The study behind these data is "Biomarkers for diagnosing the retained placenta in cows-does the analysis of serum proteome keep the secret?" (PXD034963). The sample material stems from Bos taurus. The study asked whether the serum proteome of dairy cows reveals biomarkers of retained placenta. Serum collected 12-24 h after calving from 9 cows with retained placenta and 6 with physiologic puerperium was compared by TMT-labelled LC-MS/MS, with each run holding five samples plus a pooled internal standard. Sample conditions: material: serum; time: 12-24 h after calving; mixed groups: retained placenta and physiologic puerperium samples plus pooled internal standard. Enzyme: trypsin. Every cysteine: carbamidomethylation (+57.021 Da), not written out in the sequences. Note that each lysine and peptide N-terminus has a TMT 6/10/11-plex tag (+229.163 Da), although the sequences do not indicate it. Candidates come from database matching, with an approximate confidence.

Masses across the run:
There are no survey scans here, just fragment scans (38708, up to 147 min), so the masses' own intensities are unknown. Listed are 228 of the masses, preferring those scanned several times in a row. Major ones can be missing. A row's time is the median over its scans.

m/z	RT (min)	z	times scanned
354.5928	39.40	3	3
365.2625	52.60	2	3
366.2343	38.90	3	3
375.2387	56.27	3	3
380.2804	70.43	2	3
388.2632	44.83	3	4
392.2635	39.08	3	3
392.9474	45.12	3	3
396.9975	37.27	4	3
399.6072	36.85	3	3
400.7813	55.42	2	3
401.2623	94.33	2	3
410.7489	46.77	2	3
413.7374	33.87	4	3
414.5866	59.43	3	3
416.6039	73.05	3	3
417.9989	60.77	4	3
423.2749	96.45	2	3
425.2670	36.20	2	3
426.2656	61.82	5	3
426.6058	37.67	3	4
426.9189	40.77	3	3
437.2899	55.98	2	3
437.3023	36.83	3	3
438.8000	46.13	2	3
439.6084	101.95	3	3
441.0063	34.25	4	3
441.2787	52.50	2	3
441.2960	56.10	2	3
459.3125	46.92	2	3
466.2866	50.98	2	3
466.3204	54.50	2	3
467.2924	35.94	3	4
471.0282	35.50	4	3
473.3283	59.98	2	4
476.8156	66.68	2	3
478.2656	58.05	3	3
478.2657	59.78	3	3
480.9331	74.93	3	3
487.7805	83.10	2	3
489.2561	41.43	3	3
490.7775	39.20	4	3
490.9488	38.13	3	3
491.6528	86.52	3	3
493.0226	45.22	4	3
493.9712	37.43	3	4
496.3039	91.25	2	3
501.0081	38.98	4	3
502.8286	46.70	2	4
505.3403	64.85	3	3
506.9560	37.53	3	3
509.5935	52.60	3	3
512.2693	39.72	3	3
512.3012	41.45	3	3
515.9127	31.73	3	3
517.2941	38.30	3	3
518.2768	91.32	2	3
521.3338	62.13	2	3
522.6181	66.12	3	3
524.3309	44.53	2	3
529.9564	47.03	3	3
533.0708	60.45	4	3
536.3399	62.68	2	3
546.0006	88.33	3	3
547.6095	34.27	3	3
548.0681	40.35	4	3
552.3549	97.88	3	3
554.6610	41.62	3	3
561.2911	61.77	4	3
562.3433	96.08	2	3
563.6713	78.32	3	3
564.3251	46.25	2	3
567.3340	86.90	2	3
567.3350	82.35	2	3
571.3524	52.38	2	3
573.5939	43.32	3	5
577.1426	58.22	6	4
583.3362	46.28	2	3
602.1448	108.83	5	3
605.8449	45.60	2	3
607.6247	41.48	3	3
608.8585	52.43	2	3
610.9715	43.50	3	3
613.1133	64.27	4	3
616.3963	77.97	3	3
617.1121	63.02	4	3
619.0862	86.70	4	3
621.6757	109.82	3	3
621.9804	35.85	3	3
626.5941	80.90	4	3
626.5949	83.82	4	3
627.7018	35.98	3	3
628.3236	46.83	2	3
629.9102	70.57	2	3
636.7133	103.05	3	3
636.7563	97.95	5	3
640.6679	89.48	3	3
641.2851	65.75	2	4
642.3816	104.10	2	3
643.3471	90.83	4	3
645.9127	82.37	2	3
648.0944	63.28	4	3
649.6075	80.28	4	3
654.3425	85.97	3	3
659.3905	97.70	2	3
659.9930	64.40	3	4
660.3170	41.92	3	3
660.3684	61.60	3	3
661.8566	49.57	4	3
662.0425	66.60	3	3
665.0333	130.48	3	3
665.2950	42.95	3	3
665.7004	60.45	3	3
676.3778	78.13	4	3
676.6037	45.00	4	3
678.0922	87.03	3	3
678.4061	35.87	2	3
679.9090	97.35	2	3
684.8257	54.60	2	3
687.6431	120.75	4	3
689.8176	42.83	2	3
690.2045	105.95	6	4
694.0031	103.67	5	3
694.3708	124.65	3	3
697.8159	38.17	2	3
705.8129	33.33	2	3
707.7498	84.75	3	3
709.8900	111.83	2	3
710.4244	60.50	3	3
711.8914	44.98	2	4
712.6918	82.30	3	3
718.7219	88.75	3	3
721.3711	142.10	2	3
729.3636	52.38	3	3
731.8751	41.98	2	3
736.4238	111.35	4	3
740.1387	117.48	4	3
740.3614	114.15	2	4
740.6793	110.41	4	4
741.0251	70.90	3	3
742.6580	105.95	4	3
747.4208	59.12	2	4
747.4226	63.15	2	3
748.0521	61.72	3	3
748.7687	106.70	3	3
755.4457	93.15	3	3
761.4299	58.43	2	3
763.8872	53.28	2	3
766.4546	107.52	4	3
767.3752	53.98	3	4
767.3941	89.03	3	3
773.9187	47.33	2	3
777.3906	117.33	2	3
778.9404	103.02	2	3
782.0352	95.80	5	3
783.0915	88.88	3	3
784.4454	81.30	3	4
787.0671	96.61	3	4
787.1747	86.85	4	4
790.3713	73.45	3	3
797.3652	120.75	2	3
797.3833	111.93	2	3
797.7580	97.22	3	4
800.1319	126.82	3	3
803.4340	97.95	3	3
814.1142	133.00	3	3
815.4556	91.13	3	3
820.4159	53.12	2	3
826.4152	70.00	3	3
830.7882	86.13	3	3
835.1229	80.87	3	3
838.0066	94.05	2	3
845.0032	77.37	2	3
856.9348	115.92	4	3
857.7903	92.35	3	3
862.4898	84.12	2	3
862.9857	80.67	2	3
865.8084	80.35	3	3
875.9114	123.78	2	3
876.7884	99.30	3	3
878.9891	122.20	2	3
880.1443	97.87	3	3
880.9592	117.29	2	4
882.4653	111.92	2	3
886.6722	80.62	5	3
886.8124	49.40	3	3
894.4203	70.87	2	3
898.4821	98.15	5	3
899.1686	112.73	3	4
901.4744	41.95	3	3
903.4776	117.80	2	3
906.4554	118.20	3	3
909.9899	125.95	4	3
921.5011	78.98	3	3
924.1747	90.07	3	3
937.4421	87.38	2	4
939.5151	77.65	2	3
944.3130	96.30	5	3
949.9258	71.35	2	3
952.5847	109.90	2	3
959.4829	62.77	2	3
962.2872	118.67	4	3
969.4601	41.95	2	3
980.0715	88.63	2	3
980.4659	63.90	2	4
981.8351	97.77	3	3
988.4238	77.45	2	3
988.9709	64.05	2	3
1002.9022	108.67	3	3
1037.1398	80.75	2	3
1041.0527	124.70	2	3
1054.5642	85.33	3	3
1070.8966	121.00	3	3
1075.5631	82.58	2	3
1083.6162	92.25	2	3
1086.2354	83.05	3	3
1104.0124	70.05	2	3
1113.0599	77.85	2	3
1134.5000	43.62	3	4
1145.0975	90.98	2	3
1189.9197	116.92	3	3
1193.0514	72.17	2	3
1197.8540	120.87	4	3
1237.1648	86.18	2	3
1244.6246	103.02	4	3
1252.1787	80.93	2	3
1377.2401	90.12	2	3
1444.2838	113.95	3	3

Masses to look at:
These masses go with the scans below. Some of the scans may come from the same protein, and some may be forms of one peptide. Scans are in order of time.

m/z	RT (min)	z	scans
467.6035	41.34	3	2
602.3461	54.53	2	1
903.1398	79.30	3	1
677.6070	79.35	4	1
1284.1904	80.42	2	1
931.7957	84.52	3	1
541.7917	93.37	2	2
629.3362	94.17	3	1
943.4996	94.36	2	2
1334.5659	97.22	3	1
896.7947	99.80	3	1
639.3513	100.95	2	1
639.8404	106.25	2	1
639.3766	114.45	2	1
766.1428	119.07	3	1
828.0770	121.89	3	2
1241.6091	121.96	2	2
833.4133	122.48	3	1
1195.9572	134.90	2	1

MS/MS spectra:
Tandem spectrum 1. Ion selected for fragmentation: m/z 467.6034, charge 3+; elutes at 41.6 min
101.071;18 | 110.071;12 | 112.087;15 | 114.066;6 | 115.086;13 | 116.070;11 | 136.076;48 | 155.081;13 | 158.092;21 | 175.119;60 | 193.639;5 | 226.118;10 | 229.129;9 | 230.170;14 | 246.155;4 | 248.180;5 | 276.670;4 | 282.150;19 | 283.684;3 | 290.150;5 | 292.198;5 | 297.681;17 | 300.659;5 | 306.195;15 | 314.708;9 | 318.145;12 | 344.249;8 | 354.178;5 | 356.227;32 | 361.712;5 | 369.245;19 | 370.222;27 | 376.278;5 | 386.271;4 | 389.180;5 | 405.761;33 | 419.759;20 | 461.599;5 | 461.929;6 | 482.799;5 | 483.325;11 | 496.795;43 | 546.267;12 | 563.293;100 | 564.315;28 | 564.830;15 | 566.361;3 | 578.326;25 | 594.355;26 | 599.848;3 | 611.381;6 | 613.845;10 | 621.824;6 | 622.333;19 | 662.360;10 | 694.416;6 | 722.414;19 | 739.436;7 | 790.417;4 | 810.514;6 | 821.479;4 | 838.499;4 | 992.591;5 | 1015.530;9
Peak assignments:
m/z 101.07: Q immonium
m/z 112.09: R-NH3 immonium
m/z 136.08: Y immonium
m/z 155.08: int PG
m/z 158.09: y1-NH3
m/z 175.12: y1
m/z 193.64: b1++
m/z 226.12: int PQ
m/z 229.13: y2-NH3
m/z 230.17: tag ion
m/z 246.16: y2
m/z 282.15: y5++
m/z 297.68: b3-NH3++
m/z 306.20: b3++
m/z 318.15: int PGY
m/z 354.18: int PQQ
m/z 361.71: b4-NH3++
m/z 370.22: b4++
m/z 386.27: b1
m/z 389.18: int PGYA
m/z 419.76: b5++
m/z 461.60: prec-H2O+++
m/z 461.93: prec-NH3+++
m/z 483.33: b2
m/z 496.80: b7++
m/z 546.27: y5-NH3
m/z 563.29: y5
m/z 578.33: b8++
m/z 594.36: b3-NH3
m/z 611.38: b3
m/z 613.85: b9++
m/z 662.36: y6
m/z 722.41: b4-NH3
m/z 739.44: b4
m/z 790.42: y7
m/z 821.48: b5-NH3
m/z 992.59: b7
m/z 1015.53: y9
Assignment: RPQQVPGYAR
Confidence: 0.99
Protein: Complement factor B (CFB, P81187)

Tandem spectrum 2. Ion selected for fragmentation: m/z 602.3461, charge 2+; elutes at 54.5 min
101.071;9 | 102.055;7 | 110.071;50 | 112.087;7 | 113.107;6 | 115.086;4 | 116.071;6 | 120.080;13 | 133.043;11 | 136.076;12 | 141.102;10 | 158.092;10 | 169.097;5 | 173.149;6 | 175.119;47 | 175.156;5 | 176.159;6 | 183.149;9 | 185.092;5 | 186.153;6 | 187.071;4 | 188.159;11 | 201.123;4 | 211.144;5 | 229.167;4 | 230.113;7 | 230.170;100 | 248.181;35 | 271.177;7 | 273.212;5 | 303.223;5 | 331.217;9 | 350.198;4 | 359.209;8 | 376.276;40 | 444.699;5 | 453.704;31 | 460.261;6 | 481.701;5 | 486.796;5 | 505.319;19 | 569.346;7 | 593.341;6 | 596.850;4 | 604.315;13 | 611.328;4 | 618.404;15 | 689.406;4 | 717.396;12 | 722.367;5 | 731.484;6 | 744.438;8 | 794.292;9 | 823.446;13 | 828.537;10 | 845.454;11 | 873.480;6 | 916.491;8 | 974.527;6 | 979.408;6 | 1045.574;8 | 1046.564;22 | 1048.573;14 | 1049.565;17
Peak assignments:
m/z 101.07: Q immonium
m/z 102.06: E immonium
m/z 112.09: R-NH3 immonium
m/z 158.09: y1-NH3
m/z 175.12: y1
m/z 230.17: tag ion
m/z 271.18: y2-NH3
m/z 303.22: a1
m/z 331.22: b1
m/z 460.26: b2
m/z 593.34: prec-H2O++
m/z 604.32: b4
m/z 689.41: a5
m/z 717.40: b5
m/z 744.44: y7
m/z 845.45: b6
m/z 873.48: y8
m/z 916.49: b7
Assignment: TEGSIQALR
Confidence: 0.99
Protein: Complement factor B (CFB, P81187)

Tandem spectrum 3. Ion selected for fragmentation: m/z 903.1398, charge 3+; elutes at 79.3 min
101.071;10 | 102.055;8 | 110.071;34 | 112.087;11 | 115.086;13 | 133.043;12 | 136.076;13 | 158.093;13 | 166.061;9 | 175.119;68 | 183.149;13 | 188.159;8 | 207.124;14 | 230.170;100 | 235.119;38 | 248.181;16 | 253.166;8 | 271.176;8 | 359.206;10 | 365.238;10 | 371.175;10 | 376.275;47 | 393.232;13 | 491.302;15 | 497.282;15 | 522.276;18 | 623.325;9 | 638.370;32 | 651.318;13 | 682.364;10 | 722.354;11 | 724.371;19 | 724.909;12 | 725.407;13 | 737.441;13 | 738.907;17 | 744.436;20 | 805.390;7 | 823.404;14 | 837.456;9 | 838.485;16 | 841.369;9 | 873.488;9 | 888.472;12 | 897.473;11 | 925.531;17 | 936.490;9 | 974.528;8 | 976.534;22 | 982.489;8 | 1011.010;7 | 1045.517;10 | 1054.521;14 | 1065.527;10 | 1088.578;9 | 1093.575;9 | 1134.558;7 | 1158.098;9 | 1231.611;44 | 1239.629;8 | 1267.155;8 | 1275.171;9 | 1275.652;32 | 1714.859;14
Peak assignments:
m/z 101.07: Q immonium
m/z 102.06: E immonium
m/z 112.09: R-NH3 immonium
m/z 133.04: C(cam) immonium
m/z 136.08: Y immonium
m/z 158.09: y1-NH3
m/z 175.12: y1
m/z 230.17: tag ion
m/z 271.18: y2-NH3
m/z 365.24: a1
m/z 371.18: int PIC
m/z 393.23: b1
m/z 497.28: b6++
m/z 522.28: b2
m/z 623.33: b3
m/z 682.36: b9++
m/z 724.37: b4
m/z 738.91: b10++
m/z 744.44: y7
m/z 837.46: b5
m/z 897.47: prec-NH3+++
m/z 974.53: y9
m/z 976.53: b6-NH3
m/z 982.49: b14++
m/z 1011.01: b15++
m/z 1045.52: b16-H2O++
m/z 1054.52: b16++
m/z 1093.58: y19++
m/z 1134.56: y10
m/z 1158.10: y20++
m/z 1231.61: y11
m/z 1267.16: b20++
m/z 1714.86: y15
Assignment: YETTIRPICLPCTEGSIQALR
Confidence: 0.99
Protein: Complement factor B (CFB, P81187)

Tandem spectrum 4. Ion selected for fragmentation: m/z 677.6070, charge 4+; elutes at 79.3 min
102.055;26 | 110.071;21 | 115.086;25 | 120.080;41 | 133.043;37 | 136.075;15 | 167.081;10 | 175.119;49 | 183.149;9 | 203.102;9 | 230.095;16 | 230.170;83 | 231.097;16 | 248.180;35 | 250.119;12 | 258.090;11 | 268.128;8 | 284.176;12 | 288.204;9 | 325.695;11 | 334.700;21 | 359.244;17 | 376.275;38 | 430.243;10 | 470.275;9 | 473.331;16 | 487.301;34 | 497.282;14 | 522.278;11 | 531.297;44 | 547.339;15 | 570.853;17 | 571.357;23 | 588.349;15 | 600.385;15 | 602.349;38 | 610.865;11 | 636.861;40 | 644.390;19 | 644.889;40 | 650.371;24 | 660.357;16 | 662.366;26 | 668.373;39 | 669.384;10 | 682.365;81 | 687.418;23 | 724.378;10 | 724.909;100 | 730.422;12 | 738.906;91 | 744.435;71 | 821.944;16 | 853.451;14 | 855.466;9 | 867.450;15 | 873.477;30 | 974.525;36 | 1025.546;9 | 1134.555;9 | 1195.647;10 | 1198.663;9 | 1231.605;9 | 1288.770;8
The same neutral mass as scan 3, at another charge and at about the same time. The peaks in common include that scan's b6++, b9++, b10++, y1, y7, y9, y10 and y11.
Peak assignments:
m/z 102.06: E immonium
m/z 133.04: C(cam) immonium
m/z 136.08: Y immonium
m/z 175.12: y1
m/z 230.17: tag ion
m/z 288.20: y2
m/z 359.24: y3
m/z 470.28: y4-NH3
m/z 487.30: y4
m/z 497.28: b6++
m/z 522.28: b2
m/z 600.39: y5
m/z 602.35: b8++
m/z 682.37: b9++
m/z 687.42: y6
m/z 724.38: b4
m/z 738.91: b10++
m/z 744.44: y7
m/z 855.47: y8-H2O
m/z 867.45: b12++
m/z 873.48: y8
m/z 974.53: y9
m/z 1134.56: y10
m/z 1231.61: y11
Assignment: YETTIRPICLPCTEGSIQALR
Confidence: 0.99
Protein: Complement factor B (CFB, P81187)

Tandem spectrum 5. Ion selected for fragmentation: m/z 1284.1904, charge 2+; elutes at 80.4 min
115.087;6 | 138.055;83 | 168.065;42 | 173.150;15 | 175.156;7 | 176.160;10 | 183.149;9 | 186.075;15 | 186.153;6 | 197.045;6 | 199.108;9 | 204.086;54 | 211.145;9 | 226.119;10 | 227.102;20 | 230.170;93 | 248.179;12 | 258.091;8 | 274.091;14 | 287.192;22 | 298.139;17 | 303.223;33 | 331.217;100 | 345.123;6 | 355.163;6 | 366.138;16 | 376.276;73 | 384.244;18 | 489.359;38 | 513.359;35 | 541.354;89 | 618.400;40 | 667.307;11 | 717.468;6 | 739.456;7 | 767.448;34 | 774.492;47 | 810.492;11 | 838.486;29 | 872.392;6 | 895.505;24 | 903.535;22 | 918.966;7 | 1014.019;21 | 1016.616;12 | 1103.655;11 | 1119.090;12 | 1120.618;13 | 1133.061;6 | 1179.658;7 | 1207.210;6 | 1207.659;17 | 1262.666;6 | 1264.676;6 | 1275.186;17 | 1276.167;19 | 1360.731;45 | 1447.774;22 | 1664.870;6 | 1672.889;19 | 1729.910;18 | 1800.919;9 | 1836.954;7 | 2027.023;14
Peak assignments:
m/z 183.15: int PL-CO
m/z 199.11: int PE-CO
m/z 211.15: int PL
m/z 226.12: int PQ
m/z 227.10: int PE
m/z 230.17: tag ion
m/z 258.09: int PC
m/z 298.14: int PEA
m/z 303.22: a1
m/z 331.22: b1
m/z 345.12: int SPC
m/z 355.16: int PEAG
m/z 376.28: y1
m/z 489.36: y2
m/z 513.36: a3
m/z 541.35: b3
m/z 618.40: y3
m/z 717.47: y4
m/z 739.46: a5
m/z 767.45: b5
m/z 774.49: y5
m/z 810.49: a6
m/z 838.49: b6
m/z 895.51: b7
m/z 903.54: y6
m/z 1014.02: y17++
m/z 1016.62: y7
m/z 1103.66: y8
m/z 1119.09: y19++
m/z 1120.62: b9
m/z 1179.66: a10
m/z 1207.66: b10
m/z 1275.19: prec-H2O++
m/z 1360.73: y10
m/z 1447.77: y11
m/z 1664.87: b14
m/z 1672.89: y13
m/z 1729.91: y14
m/z 1800.92: y15
m/z 2027.02: y17
Assignment: TPLPEAGPQSPCSLEGVEIK
Confidence: 0.99
Protein: Complement factor B (CFB, P81187)

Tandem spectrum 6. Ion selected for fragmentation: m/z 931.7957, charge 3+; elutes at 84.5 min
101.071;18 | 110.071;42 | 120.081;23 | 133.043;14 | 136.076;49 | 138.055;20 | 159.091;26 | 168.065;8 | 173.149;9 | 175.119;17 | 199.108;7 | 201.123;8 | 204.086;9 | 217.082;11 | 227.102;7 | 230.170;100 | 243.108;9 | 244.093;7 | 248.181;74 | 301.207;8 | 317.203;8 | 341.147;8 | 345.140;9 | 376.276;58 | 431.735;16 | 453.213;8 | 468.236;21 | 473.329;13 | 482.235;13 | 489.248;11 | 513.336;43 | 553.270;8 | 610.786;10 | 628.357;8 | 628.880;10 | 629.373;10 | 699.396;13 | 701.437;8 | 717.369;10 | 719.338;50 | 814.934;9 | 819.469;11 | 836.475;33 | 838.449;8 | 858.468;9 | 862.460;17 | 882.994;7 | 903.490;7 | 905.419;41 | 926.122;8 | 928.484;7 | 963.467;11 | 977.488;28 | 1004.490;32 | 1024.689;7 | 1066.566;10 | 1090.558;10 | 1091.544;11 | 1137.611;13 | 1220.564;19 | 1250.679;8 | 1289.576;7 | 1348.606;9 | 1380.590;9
Peak assignments:
m/z 101.07: Q immonium
m/z 110.07: H immonium
m/z 136.08: Y immonium
m/z 159.09: W immonium
m/z 201.12: int VT
m/z 217.08: int SE
m/z 230.17: tag ion
m/z 243.11: int NQ
m/z 244.09: int DQ
m/z 317.20: b1
m/z 345.14: int TDQ
m/z 376.28: y1
m/z 431.74: y5++
m/z 489.25: y6++
m/z 513.34: y2
m/z 628.36: y3
m/z 699.40: y4
m/z 719.34: b5
m/z 862.46: y5
m/z 905.42: b6
m/z 926.12: prec-NH3+++
m/z 977.49: y6
m/z 1004.49: b7
m/z 1090.56: y7
m/z 1220.56: b9
m/z 1348.61: b10
Assignment: SSEADWVTDQLNQIN(+0.98)YADHK
Confidence: 0.99
Protein: Complement factor B (CFB, P81187)

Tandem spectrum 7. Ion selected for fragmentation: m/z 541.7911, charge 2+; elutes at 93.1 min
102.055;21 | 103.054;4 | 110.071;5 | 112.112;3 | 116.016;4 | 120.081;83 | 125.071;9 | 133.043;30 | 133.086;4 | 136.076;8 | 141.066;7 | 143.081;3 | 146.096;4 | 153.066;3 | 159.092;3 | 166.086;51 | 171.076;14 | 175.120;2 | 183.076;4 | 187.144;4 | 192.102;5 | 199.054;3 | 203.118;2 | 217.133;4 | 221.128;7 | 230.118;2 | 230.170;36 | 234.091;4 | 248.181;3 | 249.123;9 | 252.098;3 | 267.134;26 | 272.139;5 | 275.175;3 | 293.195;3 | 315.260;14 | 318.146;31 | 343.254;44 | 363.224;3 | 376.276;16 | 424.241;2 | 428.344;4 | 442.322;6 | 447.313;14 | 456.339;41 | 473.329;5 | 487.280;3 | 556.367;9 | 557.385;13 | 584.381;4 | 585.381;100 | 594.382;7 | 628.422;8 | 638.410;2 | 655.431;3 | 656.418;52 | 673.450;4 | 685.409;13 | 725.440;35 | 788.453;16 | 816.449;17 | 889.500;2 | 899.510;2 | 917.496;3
Peak assignments: nothing assigned
Assignment: unknown

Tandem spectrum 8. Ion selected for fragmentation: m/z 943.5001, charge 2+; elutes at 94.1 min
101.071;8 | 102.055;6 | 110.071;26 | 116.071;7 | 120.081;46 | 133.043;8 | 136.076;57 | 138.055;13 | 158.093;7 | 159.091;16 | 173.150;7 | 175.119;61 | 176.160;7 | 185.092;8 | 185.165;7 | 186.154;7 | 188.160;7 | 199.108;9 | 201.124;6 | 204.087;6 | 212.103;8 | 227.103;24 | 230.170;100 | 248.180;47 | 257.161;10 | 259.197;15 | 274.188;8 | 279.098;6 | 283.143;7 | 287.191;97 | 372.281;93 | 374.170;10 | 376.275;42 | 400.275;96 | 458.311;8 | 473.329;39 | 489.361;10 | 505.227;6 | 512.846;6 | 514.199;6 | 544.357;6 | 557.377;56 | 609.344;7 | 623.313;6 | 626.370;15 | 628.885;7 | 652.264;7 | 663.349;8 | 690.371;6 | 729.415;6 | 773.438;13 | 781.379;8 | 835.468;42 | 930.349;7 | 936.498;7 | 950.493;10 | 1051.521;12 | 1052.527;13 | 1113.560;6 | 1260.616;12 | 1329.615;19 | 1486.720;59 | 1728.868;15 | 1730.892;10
Peak assignments:
m/z 102.06: E immonium
m/z 120.08: F immonium
m/z 136.08: Y immonium
m/z 158.09: y1-NH3
m/z 175.12: y1
m/z 199.11: int PE-CO
m/z 227.10: int PE
m/z 230.17: tag ion
m/z 257.16: y2-NH3
m/z 259.20: a1
m/z 274.19: y2
m/z 279.10: int YD
m/z 287.19: b1
m/z 372.28: a2
m/z 374.17: int PEF
m/z 400.28: b2
m/z 458.31: y4
m/z 557.38: y5
m/z 626.37: b4
m/z 652.26: int PEFYD
m/z 773.44: b5
m/z 835.47: y7
m/z 936.50: b6
m/z 950.49: y8
m/z 1051.52: b7
m/z 1052.53: b7 M+1
m/z 1113.56: y9
m/z 1260.62: y10
m/z 1329.62: b9
m/z 1486.72: y12
Assignment: GIPEFYDYDVALVR
Confidence: 0.99
Protein: Complement factor B (CFB, P81187)

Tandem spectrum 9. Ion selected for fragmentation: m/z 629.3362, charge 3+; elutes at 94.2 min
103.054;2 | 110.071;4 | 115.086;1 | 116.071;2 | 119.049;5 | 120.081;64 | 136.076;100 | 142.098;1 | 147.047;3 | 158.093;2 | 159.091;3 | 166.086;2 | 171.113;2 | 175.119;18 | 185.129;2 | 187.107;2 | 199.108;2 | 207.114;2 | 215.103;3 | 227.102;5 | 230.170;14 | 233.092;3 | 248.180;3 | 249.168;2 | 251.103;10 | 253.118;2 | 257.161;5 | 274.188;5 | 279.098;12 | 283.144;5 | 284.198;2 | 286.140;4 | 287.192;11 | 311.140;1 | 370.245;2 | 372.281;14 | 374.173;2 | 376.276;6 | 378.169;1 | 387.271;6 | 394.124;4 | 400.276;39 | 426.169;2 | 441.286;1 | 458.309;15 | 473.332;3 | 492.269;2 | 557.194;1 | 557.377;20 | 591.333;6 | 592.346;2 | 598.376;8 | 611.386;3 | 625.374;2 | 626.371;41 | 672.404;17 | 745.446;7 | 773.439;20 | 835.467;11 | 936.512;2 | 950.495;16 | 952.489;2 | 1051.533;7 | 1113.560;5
The same neutral mass as scan 8, at another charge and at about the same time. The peaks in common include scan 8's b7, y1, y2, y4, y5, y7, y8 and y9.
Peak assignments:
m/z 120.08: F immonium
m/z 136.08: Y immonium
m/z 158.09: y1-NH3
m/z 171.11: int VA
m/z 175.12: y1
m/z 185.13: int AL
m/z 187.11: int DV-CO
m/z 199.11: int PE-CO
m/z 215.10: int DV
m/z 227.10: int PE
m/z 230.17: tag ion
m/z 251.10: int YD-CO
m/z 257.16: y2-NH3
m/z 274.19: y2
m/z 279.10: int YD
m/z 283.14: int FY-CO
m/z 284.20: int VAL
m/z 286.14: int DVA
m/z 287.19: b1
m/z 311.14: int FY
m/z 370.25: y3-NH3
m/z 372.28: a2
m/z 374.17: int PEF
m/z 378.17: int YDV
m/z 387.27: y3
m/z 394.12: int DYD
m/z 400.28: b2
m/z 426.17: int FYD
m/z 441.29: y4-NH3
m/z 458.31: y4
m/z 557.38: y5
m/z 598.38: a4
m/z 626.37: b4
m/z 672.40: y6
m/z 745.45: a5
m/z 773.44: b5
m/z 835.47: y7
m/z 950.50: y8
m/z 1051.53: b7
m/z 1113.56: y9
Assignment: GIPEFYDYDVALVR
Confidence: 0.99
Protein: Complement factor B (CFB, P81187)

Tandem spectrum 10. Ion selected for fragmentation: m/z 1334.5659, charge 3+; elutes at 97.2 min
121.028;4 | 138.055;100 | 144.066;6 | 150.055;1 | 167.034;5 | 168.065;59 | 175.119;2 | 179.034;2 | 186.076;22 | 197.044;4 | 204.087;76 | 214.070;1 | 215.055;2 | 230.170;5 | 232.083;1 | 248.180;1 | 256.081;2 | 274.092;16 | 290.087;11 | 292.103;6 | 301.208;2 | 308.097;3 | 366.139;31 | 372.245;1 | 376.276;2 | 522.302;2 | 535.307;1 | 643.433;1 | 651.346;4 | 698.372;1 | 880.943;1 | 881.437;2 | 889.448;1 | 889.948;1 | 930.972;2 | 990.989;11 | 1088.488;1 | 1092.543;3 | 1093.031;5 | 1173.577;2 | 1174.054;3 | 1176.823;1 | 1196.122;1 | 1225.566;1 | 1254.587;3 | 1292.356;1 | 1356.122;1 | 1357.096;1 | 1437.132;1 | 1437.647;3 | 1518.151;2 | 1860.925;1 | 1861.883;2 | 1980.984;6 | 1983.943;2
Peak assignments:
m/z 138.06: oxonium HexNAc fragment
m/z 144.07: oxonium HexNAc fragment
m/z 168.07: oxonium HexNAc-2H2O
m/z 175.12: y1
m/z 186.08: oxonium HexNAc-H2O
m/z 204.09: oxonium HexNAc
m/z 230.17: tag ion
m/z 301.21: b1
m/z 366.14: oxonium HexHexNAc
m/z 372.25: b2
m/z 522.30: y4
m/z 535.31: b3
m/z 651.35: y5
m/z 698.37: b4
m/z 889.45: Y0++
m/z 889.95: Y0++ M+1
m/z 990.99: Y1++
m/z 1254.59: Y4++
m/z 1980.98: Y1
Assignment: AAYYNLSDEISFR, glycosylated (about 2223 Da of glycan, composition uncertain), taking the precursor as the M+1 isotope peak
Confidence: 0.90
Protein: Complement factor B (CFB, P81187)

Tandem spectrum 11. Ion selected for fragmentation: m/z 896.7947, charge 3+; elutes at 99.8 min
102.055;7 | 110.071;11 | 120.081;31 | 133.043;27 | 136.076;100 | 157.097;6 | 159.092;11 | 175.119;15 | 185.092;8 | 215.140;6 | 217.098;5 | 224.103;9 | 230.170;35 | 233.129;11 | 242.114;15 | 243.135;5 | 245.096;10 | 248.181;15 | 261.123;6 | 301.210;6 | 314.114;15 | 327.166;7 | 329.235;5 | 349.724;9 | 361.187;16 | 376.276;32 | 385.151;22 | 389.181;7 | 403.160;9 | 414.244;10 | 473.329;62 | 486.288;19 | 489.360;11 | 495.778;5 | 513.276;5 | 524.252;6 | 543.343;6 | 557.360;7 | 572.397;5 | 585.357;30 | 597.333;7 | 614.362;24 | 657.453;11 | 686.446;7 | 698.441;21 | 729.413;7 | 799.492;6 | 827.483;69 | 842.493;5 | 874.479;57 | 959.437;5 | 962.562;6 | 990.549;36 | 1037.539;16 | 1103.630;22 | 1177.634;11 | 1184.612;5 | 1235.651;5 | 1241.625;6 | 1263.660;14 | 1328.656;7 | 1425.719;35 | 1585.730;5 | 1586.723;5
Peak assignments:
m/z 102.06: E immonium
m/z 120.08: F immonium
m/z 133.04: C(cam) immonium
m/z 136.08: Y immonium
m/z 157.10: int PS-CO
m/z 175.12: y1
m/z 185.09: int PS
m/z 215.14: int LE-CO
m/z 224.10: int PSG-H2O
m/z 230.17: tag ion
m/z 233.13: int YP-CO
m/z 242.11: int PSG
m/z 243.14: int LE
m/z 261.12: int YP
m/z 301.21: b1
m/z 327.17: int PTQ
m/z 389.18: int PSGF
m/z 486.29: b3
m/z 557.36: a4
m/z 585.36: b4
m/z 597.33: y5-NH3
m/z 614.36: y5
m/z 698.44: b5
m/z 799.49: a6
m/z 827.48: b6
m/z 874.48: y7
m/z 990.55: b7
m/z 1037.54: y8
m/z 1103.63: b8
m/z 1184.61: y9
m/z 1241.63: y10
m/z 1263.66: b9
m/z 1328.66: y11
m/z 1425.72: y12
Assignment: AGQVLEYLCPSGFYPYPTQIR
Confidence: 0.99
Protein: Complement factor B (CFB, P81187)

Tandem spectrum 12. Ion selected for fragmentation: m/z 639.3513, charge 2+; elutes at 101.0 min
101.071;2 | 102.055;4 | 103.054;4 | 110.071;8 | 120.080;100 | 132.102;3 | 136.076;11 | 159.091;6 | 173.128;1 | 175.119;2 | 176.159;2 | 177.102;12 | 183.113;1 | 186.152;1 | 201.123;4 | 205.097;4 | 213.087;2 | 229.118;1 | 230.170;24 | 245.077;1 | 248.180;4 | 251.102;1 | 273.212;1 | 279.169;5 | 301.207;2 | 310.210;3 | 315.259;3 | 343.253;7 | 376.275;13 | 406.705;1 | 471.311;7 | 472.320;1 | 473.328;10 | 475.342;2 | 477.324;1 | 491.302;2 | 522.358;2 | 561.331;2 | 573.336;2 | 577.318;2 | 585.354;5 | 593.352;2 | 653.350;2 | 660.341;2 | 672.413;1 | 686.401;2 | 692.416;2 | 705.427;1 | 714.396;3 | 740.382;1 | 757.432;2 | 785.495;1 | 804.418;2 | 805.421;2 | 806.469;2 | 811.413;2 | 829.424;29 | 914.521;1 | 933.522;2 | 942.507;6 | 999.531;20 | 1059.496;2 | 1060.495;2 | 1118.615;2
Peak assignments:
m/z 101.07: Q immonium
m/z 102.06: E immonium
m/z 120.08: F immonium
m/z 132.10: y1
m/z 177.10: int GF-CO
m/z 201.12: int DL-CO
m/z 205.10: int GF
m/z 229.12: int DL
m/z 230.17: tag ion
m/z 245.08: int ED
m/z 279.17: y2
m/z 315.26: a1
m/z 343.25: b1
m/z 471.31: b2
m/z 585.35: b3
m/z 686.40: a4
m/z 714.40: b4
m/z 811.41: b5-H2O
m/z 829.42: b5
m/z 942.51: b6
m/z 999.53: b7
Assignment: LQNEDLGFL
Confidence: 0.99
Protein: Complement factor B (CFB, P81187)

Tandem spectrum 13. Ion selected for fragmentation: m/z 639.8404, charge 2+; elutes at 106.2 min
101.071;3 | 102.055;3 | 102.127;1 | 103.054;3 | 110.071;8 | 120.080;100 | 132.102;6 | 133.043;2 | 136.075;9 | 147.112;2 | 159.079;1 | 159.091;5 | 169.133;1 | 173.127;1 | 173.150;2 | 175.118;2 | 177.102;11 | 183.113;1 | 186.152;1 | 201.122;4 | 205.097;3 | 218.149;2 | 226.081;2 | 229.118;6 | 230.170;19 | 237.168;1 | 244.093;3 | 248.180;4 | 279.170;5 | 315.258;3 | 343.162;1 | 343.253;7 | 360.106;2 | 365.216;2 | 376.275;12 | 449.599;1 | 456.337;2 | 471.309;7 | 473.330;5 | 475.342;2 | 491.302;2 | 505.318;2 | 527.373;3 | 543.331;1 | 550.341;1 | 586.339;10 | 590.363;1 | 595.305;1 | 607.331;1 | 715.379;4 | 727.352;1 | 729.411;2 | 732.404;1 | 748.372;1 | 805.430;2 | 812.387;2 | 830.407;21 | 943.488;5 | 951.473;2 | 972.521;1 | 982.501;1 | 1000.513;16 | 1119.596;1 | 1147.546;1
Relative to scan 12, the neutral mass is about 0.98 Da heavier. The peaks in common include that scan's b1, b2, y1 and y2. Shifted by that mass: that scan's b3 to 586.34, b4 to 715.38, b5 to 830.41, b6 to 943.49, b7 to 1000.51.
Peak assignments:
m/z 101.07: Q immonium
m/z 102.06: E immonium
m/z 120.08: F immonium
m/z 132.10: y1
m/z 177.10: int GF-CO
m/z 201.12: int DL-CO
m/z 205.10: int GF
m/z 229.12: int DL
m/z 230.17: tag ion
m/z 244.09: int QN(+0.98)
m/z 279.17: y2
m/z 315.26: a1
m/z 343.25: b1
m/z 360.11: int N(+0.98)ED
m/z 471.31: b2
m/z 586.34: b3
m/z 715.38: b4
m/z 830.41: b5
m/z 943.49: b6
m/z 972.52: a7
m/z 982.50: b7-H2O
m/z 1000.51: b7
Assignment: LQN(+0.98)EDLGFL
Confidence: 0.99
Protein: Complement factor B (CFB, P81187)

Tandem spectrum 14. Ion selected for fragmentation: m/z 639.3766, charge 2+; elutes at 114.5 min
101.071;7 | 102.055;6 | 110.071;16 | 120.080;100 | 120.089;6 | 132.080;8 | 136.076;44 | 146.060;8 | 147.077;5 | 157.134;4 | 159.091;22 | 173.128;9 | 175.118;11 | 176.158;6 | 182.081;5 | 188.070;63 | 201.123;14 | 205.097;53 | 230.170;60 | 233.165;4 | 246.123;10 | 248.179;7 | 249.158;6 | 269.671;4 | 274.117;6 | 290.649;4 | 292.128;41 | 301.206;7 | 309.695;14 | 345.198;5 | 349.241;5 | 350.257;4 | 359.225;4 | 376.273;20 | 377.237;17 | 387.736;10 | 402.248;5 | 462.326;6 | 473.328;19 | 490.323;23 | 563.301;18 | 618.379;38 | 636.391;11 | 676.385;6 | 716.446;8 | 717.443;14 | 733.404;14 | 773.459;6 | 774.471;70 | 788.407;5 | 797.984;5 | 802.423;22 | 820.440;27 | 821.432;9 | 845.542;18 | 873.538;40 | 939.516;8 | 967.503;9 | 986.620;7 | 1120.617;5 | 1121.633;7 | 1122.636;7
Peak assignments:
m/z 101.07: Q immonium
m/z 120.08: F immonium
m/z 159.09: W immonium
m/z 173.13: int IS-CO
m/z 201.12: int IS
m/z 205.10: y1
m/z 230.17: tag ion
m/z 274.12: y2-H2O
m/z 292.13: y2
m/z 349.24: a1
m/z 377.24: b1
m/z 462.33: a2
m/z 490.32: b2
m/z 618.38: b3
m/z 717.44: b4
m/z 774.47: b5
m/z 845.54: a6
m/z 873.54: b6
m/z 986.62: b7
Assignment: FIQVGVISW
Confidence: 0.99
Protein: Complement factor B (CFB, P81187)

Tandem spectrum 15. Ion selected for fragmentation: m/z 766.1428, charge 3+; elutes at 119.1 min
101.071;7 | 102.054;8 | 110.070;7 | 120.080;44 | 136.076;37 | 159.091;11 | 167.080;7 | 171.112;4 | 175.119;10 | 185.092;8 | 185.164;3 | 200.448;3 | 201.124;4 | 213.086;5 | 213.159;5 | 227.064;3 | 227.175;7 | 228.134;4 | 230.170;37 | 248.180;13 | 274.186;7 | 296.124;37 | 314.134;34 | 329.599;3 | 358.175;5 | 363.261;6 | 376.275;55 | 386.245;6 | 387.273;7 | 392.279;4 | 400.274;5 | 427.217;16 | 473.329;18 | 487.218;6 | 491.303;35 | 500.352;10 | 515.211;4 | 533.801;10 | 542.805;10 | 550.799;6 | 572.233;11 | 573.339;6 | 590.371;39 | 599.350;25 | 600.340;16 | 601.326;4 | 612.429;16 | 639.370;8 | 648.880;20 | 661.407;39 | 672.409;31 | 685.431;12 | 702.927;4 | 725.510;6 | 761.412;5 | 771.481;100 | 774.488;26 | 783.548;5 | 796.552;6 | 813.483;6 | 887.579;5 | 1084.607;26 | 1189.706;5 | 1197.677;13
Peak assignments:
m/z 102.05: E immonium
m/z 230.17: tag ion
m/z 296.12: int PSE-H2O
m/z 314.13: int PSE
m/z 376.28: y1
m/z 427.22: int PSEL
m/z 491.30: y2
m/z 573.34: b3
m/z 590.37: y3
m/z 639.37: int PSELVL
m/z 661.41: y4
m/z 672.41: b4
m/z 771.48: b5
m/z 774.49: y5
m/z 887.58: y6
m/z 1084.61: b8
Assignment: TELVVPSELVLLLAVDK
Confidence: 0.99
Protein: Galectin-3-binding protein (LGALS3BP, A7E3W2)

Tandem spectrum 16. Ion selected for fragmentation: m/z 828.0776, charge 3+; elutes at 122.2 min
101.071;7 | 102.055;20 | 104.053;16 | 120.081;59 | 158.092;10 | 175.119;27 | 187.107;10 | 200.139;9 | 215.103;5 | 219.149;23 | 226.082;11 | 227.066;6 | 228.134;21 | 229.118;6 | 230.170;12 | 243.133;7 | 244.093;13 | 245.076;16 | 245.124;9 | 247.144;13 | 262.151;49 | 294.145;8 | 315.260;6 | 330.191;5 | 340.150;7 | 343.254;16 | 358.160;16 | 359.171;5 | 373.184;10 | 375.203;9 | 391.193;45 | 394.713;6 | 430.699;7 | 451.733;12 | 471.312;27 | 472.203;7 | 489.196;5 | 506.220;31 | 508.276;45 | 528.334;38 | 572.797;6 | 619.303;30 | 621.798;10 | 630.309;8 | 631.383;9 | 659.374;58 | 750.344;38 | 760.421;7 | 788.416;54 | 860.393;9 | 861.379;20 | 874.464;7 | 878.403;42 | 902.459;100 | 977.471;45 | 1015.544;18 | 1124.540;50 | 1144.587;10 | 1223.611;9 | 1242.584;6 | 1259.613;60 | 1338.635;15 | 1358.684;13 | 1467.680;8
Peak assignments:
m/z 101.07: Q immonium
m/z 102.06: E immonium
m/z 104.05: M immonium
m/z 120.08: F immonium
m/z 158.09: y1-NH3
m/z 175.12: y1
m/z 187.11: int DV-CO
m/z 200.14: int NL-CO
m/z 215.10: int DV
m/z 219.15: int VF-CO
m/z 226.08: int EN-H2O
m/z 227.07: int ED-H2O
m/z 228.13: int NL
m/z 229.12: int LD
m/z 230.17: tag ion
m/z 243.13: int LE
m/z 244.09: int EN
m/z 245.08: int ED
m/z 245.12: y2-NH3
m/z 247.14: int VF
m/z 262.15: y2
m/z 315.26: a1
m/z 340.15: int LED-H2O
m/z 343.25: b1
m/z 358.16: int LED
m/z 373.18: y3-H2O
m/z 375.20: int FVQ
m/z 391.19: y3
m/z 430.70: y7-H2O++
m/z 471.31: b2
m/z 472.20: int NLED
m/z 489.20: y4-NH3
m/z 506.22: y4
m/z 528.33: b3
m/z 619.30: y5
m/z 631.38: a4
m/z 659.37: b4
m/z 750.34: y6
m/z 760.42: a5
m/z 788.42: b5
m/z 860.39: y7-H2O
m/z 861.38: y7-NH3
m/z 874.46: a6
m/z 878.40: y7
m/z 902.46: b6
m/z 977.47: y8
m/z 1015.54: b7
m/z 1124.54: y9
m/z 1144.59: b8
m/z 1223.61: y10
m/z 1242.58: b9-NH3
m/z 1259.61: b9
m/z 1338.64: y11
m/z 1358.68: b10
m/z 1467.68: y12
Assignment: LQGMENLEDVFVQMLDESR
Confidence: 0.99
Protein: Complement factor B (CFB, P81187)

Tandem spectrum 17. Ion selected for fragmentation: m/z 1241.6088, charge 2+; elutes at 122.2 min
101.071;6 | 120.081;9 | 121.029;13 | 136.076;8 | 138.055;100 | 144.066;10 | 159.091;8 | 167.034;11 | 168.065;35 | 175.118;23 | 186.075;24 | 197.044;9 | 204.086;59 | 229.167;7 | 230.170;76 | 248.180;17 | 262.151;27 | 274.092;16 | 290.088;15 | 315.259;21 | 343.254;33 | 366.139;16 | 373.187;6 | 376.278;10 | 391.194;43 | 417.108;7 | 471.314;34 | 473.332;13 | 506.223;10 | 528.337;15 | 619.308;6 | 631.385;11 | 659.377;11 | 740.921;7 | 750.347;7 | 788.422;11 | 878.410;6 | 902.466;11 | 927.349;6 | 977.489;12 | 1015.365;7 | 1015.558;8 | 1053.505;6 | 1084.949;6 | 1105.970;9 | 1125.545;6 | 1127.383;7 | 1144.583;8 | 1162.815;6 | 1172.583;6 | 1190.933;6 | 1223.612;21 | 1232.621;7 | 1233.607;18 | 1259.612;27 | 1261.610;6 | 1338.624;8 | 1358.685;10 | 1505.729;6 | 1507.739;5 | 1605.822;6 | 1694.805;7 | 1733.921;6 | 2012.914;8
Same neutral mass as scan 16, in a different charge state and at about the same time. The peaks in common include scan 16's y3, y4, y5, y6, y7, y8, y10 and y11.
Peak assignments:
m/z 101.07: Q immonium
m/z 120.08: F immonium
m/z 175.12: y1
m/z 230.17: tag ion
m/z 262.15: y2
m/z 315.26: a1
m/z 343.25: b1
m/z 373.19: y3-H2O
m/z 391.19: y3
m/z 471.31: b2
m/z 506.22: y4
m/z 528.34: b3
m/z 619.31: y5
m/z 631.39: a4
m/z 659.38: b4
m/z 750.35: y6
m/z 788.42: b5
m/z 878.41: y7
m/z 902.47: b6
m/z 977.49: y8
m/z 1015.56: b7
m/z 1144.58: b8
m/z 1223.61: y10
m/z 1232.62: prec-H2O++
m/z 1259.61: b9
m/z 1338.62: y11
m/z 1358.69: b10
m/z 1505.73: b11
m/z 1694.81: y14
Assignment: LQGMENLEDVFVQMLDESR
Confidence: 0.99
Protein: Complement factor B (CFB, P81187)

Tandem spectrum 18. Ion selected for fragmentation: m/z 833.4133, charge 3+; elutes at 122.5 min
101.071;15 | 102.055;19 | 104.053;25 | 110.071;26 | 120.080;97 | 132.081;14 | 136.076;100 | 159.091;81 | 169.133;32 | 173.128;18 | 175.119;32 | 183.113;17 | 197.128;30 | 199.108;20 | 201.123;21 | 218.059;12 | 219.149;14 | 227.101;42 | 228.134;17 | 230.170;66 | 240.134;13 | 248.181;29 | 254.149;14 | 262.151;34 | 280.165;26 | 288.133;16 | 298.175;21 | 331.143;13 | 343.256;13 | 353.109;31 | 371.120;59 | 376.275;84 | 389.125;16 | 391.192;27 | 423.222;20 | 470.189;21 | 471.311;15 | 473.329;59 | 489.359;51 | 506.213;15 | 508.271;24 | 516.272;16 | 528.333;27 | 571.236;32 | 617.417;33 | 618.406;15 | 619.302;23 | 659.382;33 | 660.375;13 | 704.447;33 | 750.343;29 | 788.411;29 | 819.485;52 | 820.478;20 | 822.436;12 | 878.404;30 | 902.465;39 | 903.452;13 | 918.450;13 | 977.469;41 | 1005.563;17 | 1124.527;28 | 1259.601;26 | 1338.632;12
Relative to scan 16, this peptide measures about 16.01 Da heavier. Recurring here: scan 16's y3, y4, y5, y6, y7, y8, y9 and y11. Moved by the same mass: that scan's b6 to 918.45.
Peak assignments:
m/z 101.07: Q immonium
m/z 102.06: E immonium
m/z 104.05: M immonium
m/z 120.08: F immonium
m/z 175.12: y1
m/z 230.17: tag ion
m/z 262.15: y2
m/z 343.26: b1
m/z 391.19: y3
m/z 471.31: b2
m/z 506.21: y4
m/z 528.33: b3
m/z 619.30: y5
m/z 750.34: y6
m/z 878.40: y7
m/z 918.45: b6
m/z 977.47: y8
m/z 1124.53: y9
m/z 1338.63: y11
Assignment: LQGM(+15.99)ENLEDVFVQMLDESR
Confidence: 0.90
Protein: Complement factor B (CFB, P81187)

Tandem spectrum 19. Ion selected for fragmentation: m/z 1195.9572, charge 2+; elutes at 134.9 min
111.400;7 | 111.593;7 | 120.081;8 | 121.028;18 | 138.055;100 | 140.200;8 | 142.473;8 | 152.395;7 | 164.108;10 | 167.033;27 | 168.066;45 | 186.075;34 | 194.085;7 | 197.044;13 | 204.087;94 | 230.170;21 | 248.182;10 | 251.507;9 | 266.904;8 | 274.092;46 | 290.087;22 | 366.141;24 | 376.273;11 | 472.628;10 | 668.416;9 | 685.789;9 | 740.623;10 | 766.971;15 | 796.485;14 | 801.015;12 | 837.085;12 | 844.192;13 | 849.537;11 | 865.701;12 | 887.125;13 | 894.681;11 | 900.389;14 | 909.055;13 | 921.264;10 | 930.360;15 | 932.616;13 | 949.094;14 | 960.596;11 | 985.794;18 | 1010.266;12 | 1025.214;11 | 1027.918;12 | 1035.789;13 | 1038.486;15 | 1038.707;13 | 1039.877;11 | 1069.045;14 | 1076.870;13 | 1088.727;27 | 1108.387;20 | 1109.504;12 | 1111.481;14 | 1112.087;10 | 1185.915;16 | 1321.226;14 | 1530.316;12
Peak assignments: nothing assigned
Assignment: no peptide assigned

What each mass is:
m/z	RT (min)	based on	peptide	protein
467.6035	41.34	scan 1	RPQQVPGYAR	CFB
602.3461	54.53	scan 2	TEGSIQALR	CFB
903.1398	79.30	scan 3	YETTIRPICLPCTEGSIQALR	CFB
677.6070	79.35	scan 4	YETTIRPICLPCTEGSIQALR	CFB
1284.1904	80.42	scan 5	TPLPEAGPQSPCSLEGVEIK	CFB
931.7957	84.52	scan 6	SSEADWVTDQLNQIN(+0.98)YADHK	CFB
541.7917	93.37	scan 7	no label	-
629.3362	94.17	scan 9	GIPEFYDYDVALVR	CFB
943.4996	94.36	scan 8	GIPEFYDYDVALVR	CFB
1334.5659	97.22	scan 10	AAYYNLSDEISFR, glycosylated (about 2223 Da of glycan, composition uncertain), taking the precursor as the M+1 isotope peak	CFB
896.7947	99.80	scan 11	AGQVLEYLCPSGFYPYPTQIR	CFB
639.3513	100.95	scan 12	LQNEDLGFL	CFB
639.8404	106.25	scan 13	LQN(+0.98)EDLGFL	CFB
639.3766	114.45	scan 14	FIQVGVISW	CFB
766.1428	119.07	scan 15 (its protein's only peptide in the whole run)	TELVVPSELVLLLAVDK	LGALS3BP (rests on one peptide)
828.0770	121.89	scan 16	LQGMENLEDVFVQMLDESR	CFB
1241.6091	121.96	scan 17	LQGMENLEDVFVQMLDESR	CFB
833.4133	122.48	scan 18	LQGM(+15.99)ENLEDVFVQMLDESR	CFB
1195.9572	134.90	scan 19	no label	-

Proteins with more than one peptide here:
- Scans 1, 2, 3, 4, 5, 6, 8, 9, 10, 11, 12, 13, 14, 16, 17 and 18: 11 peptides of Complement factor B (CFB, P81187). These scans cover residues 26-45, 54-74, 118-130, 329-348, 455-473, 568-581, 588-608, 711-719, 727-736 and 753-761 of its 761 residues.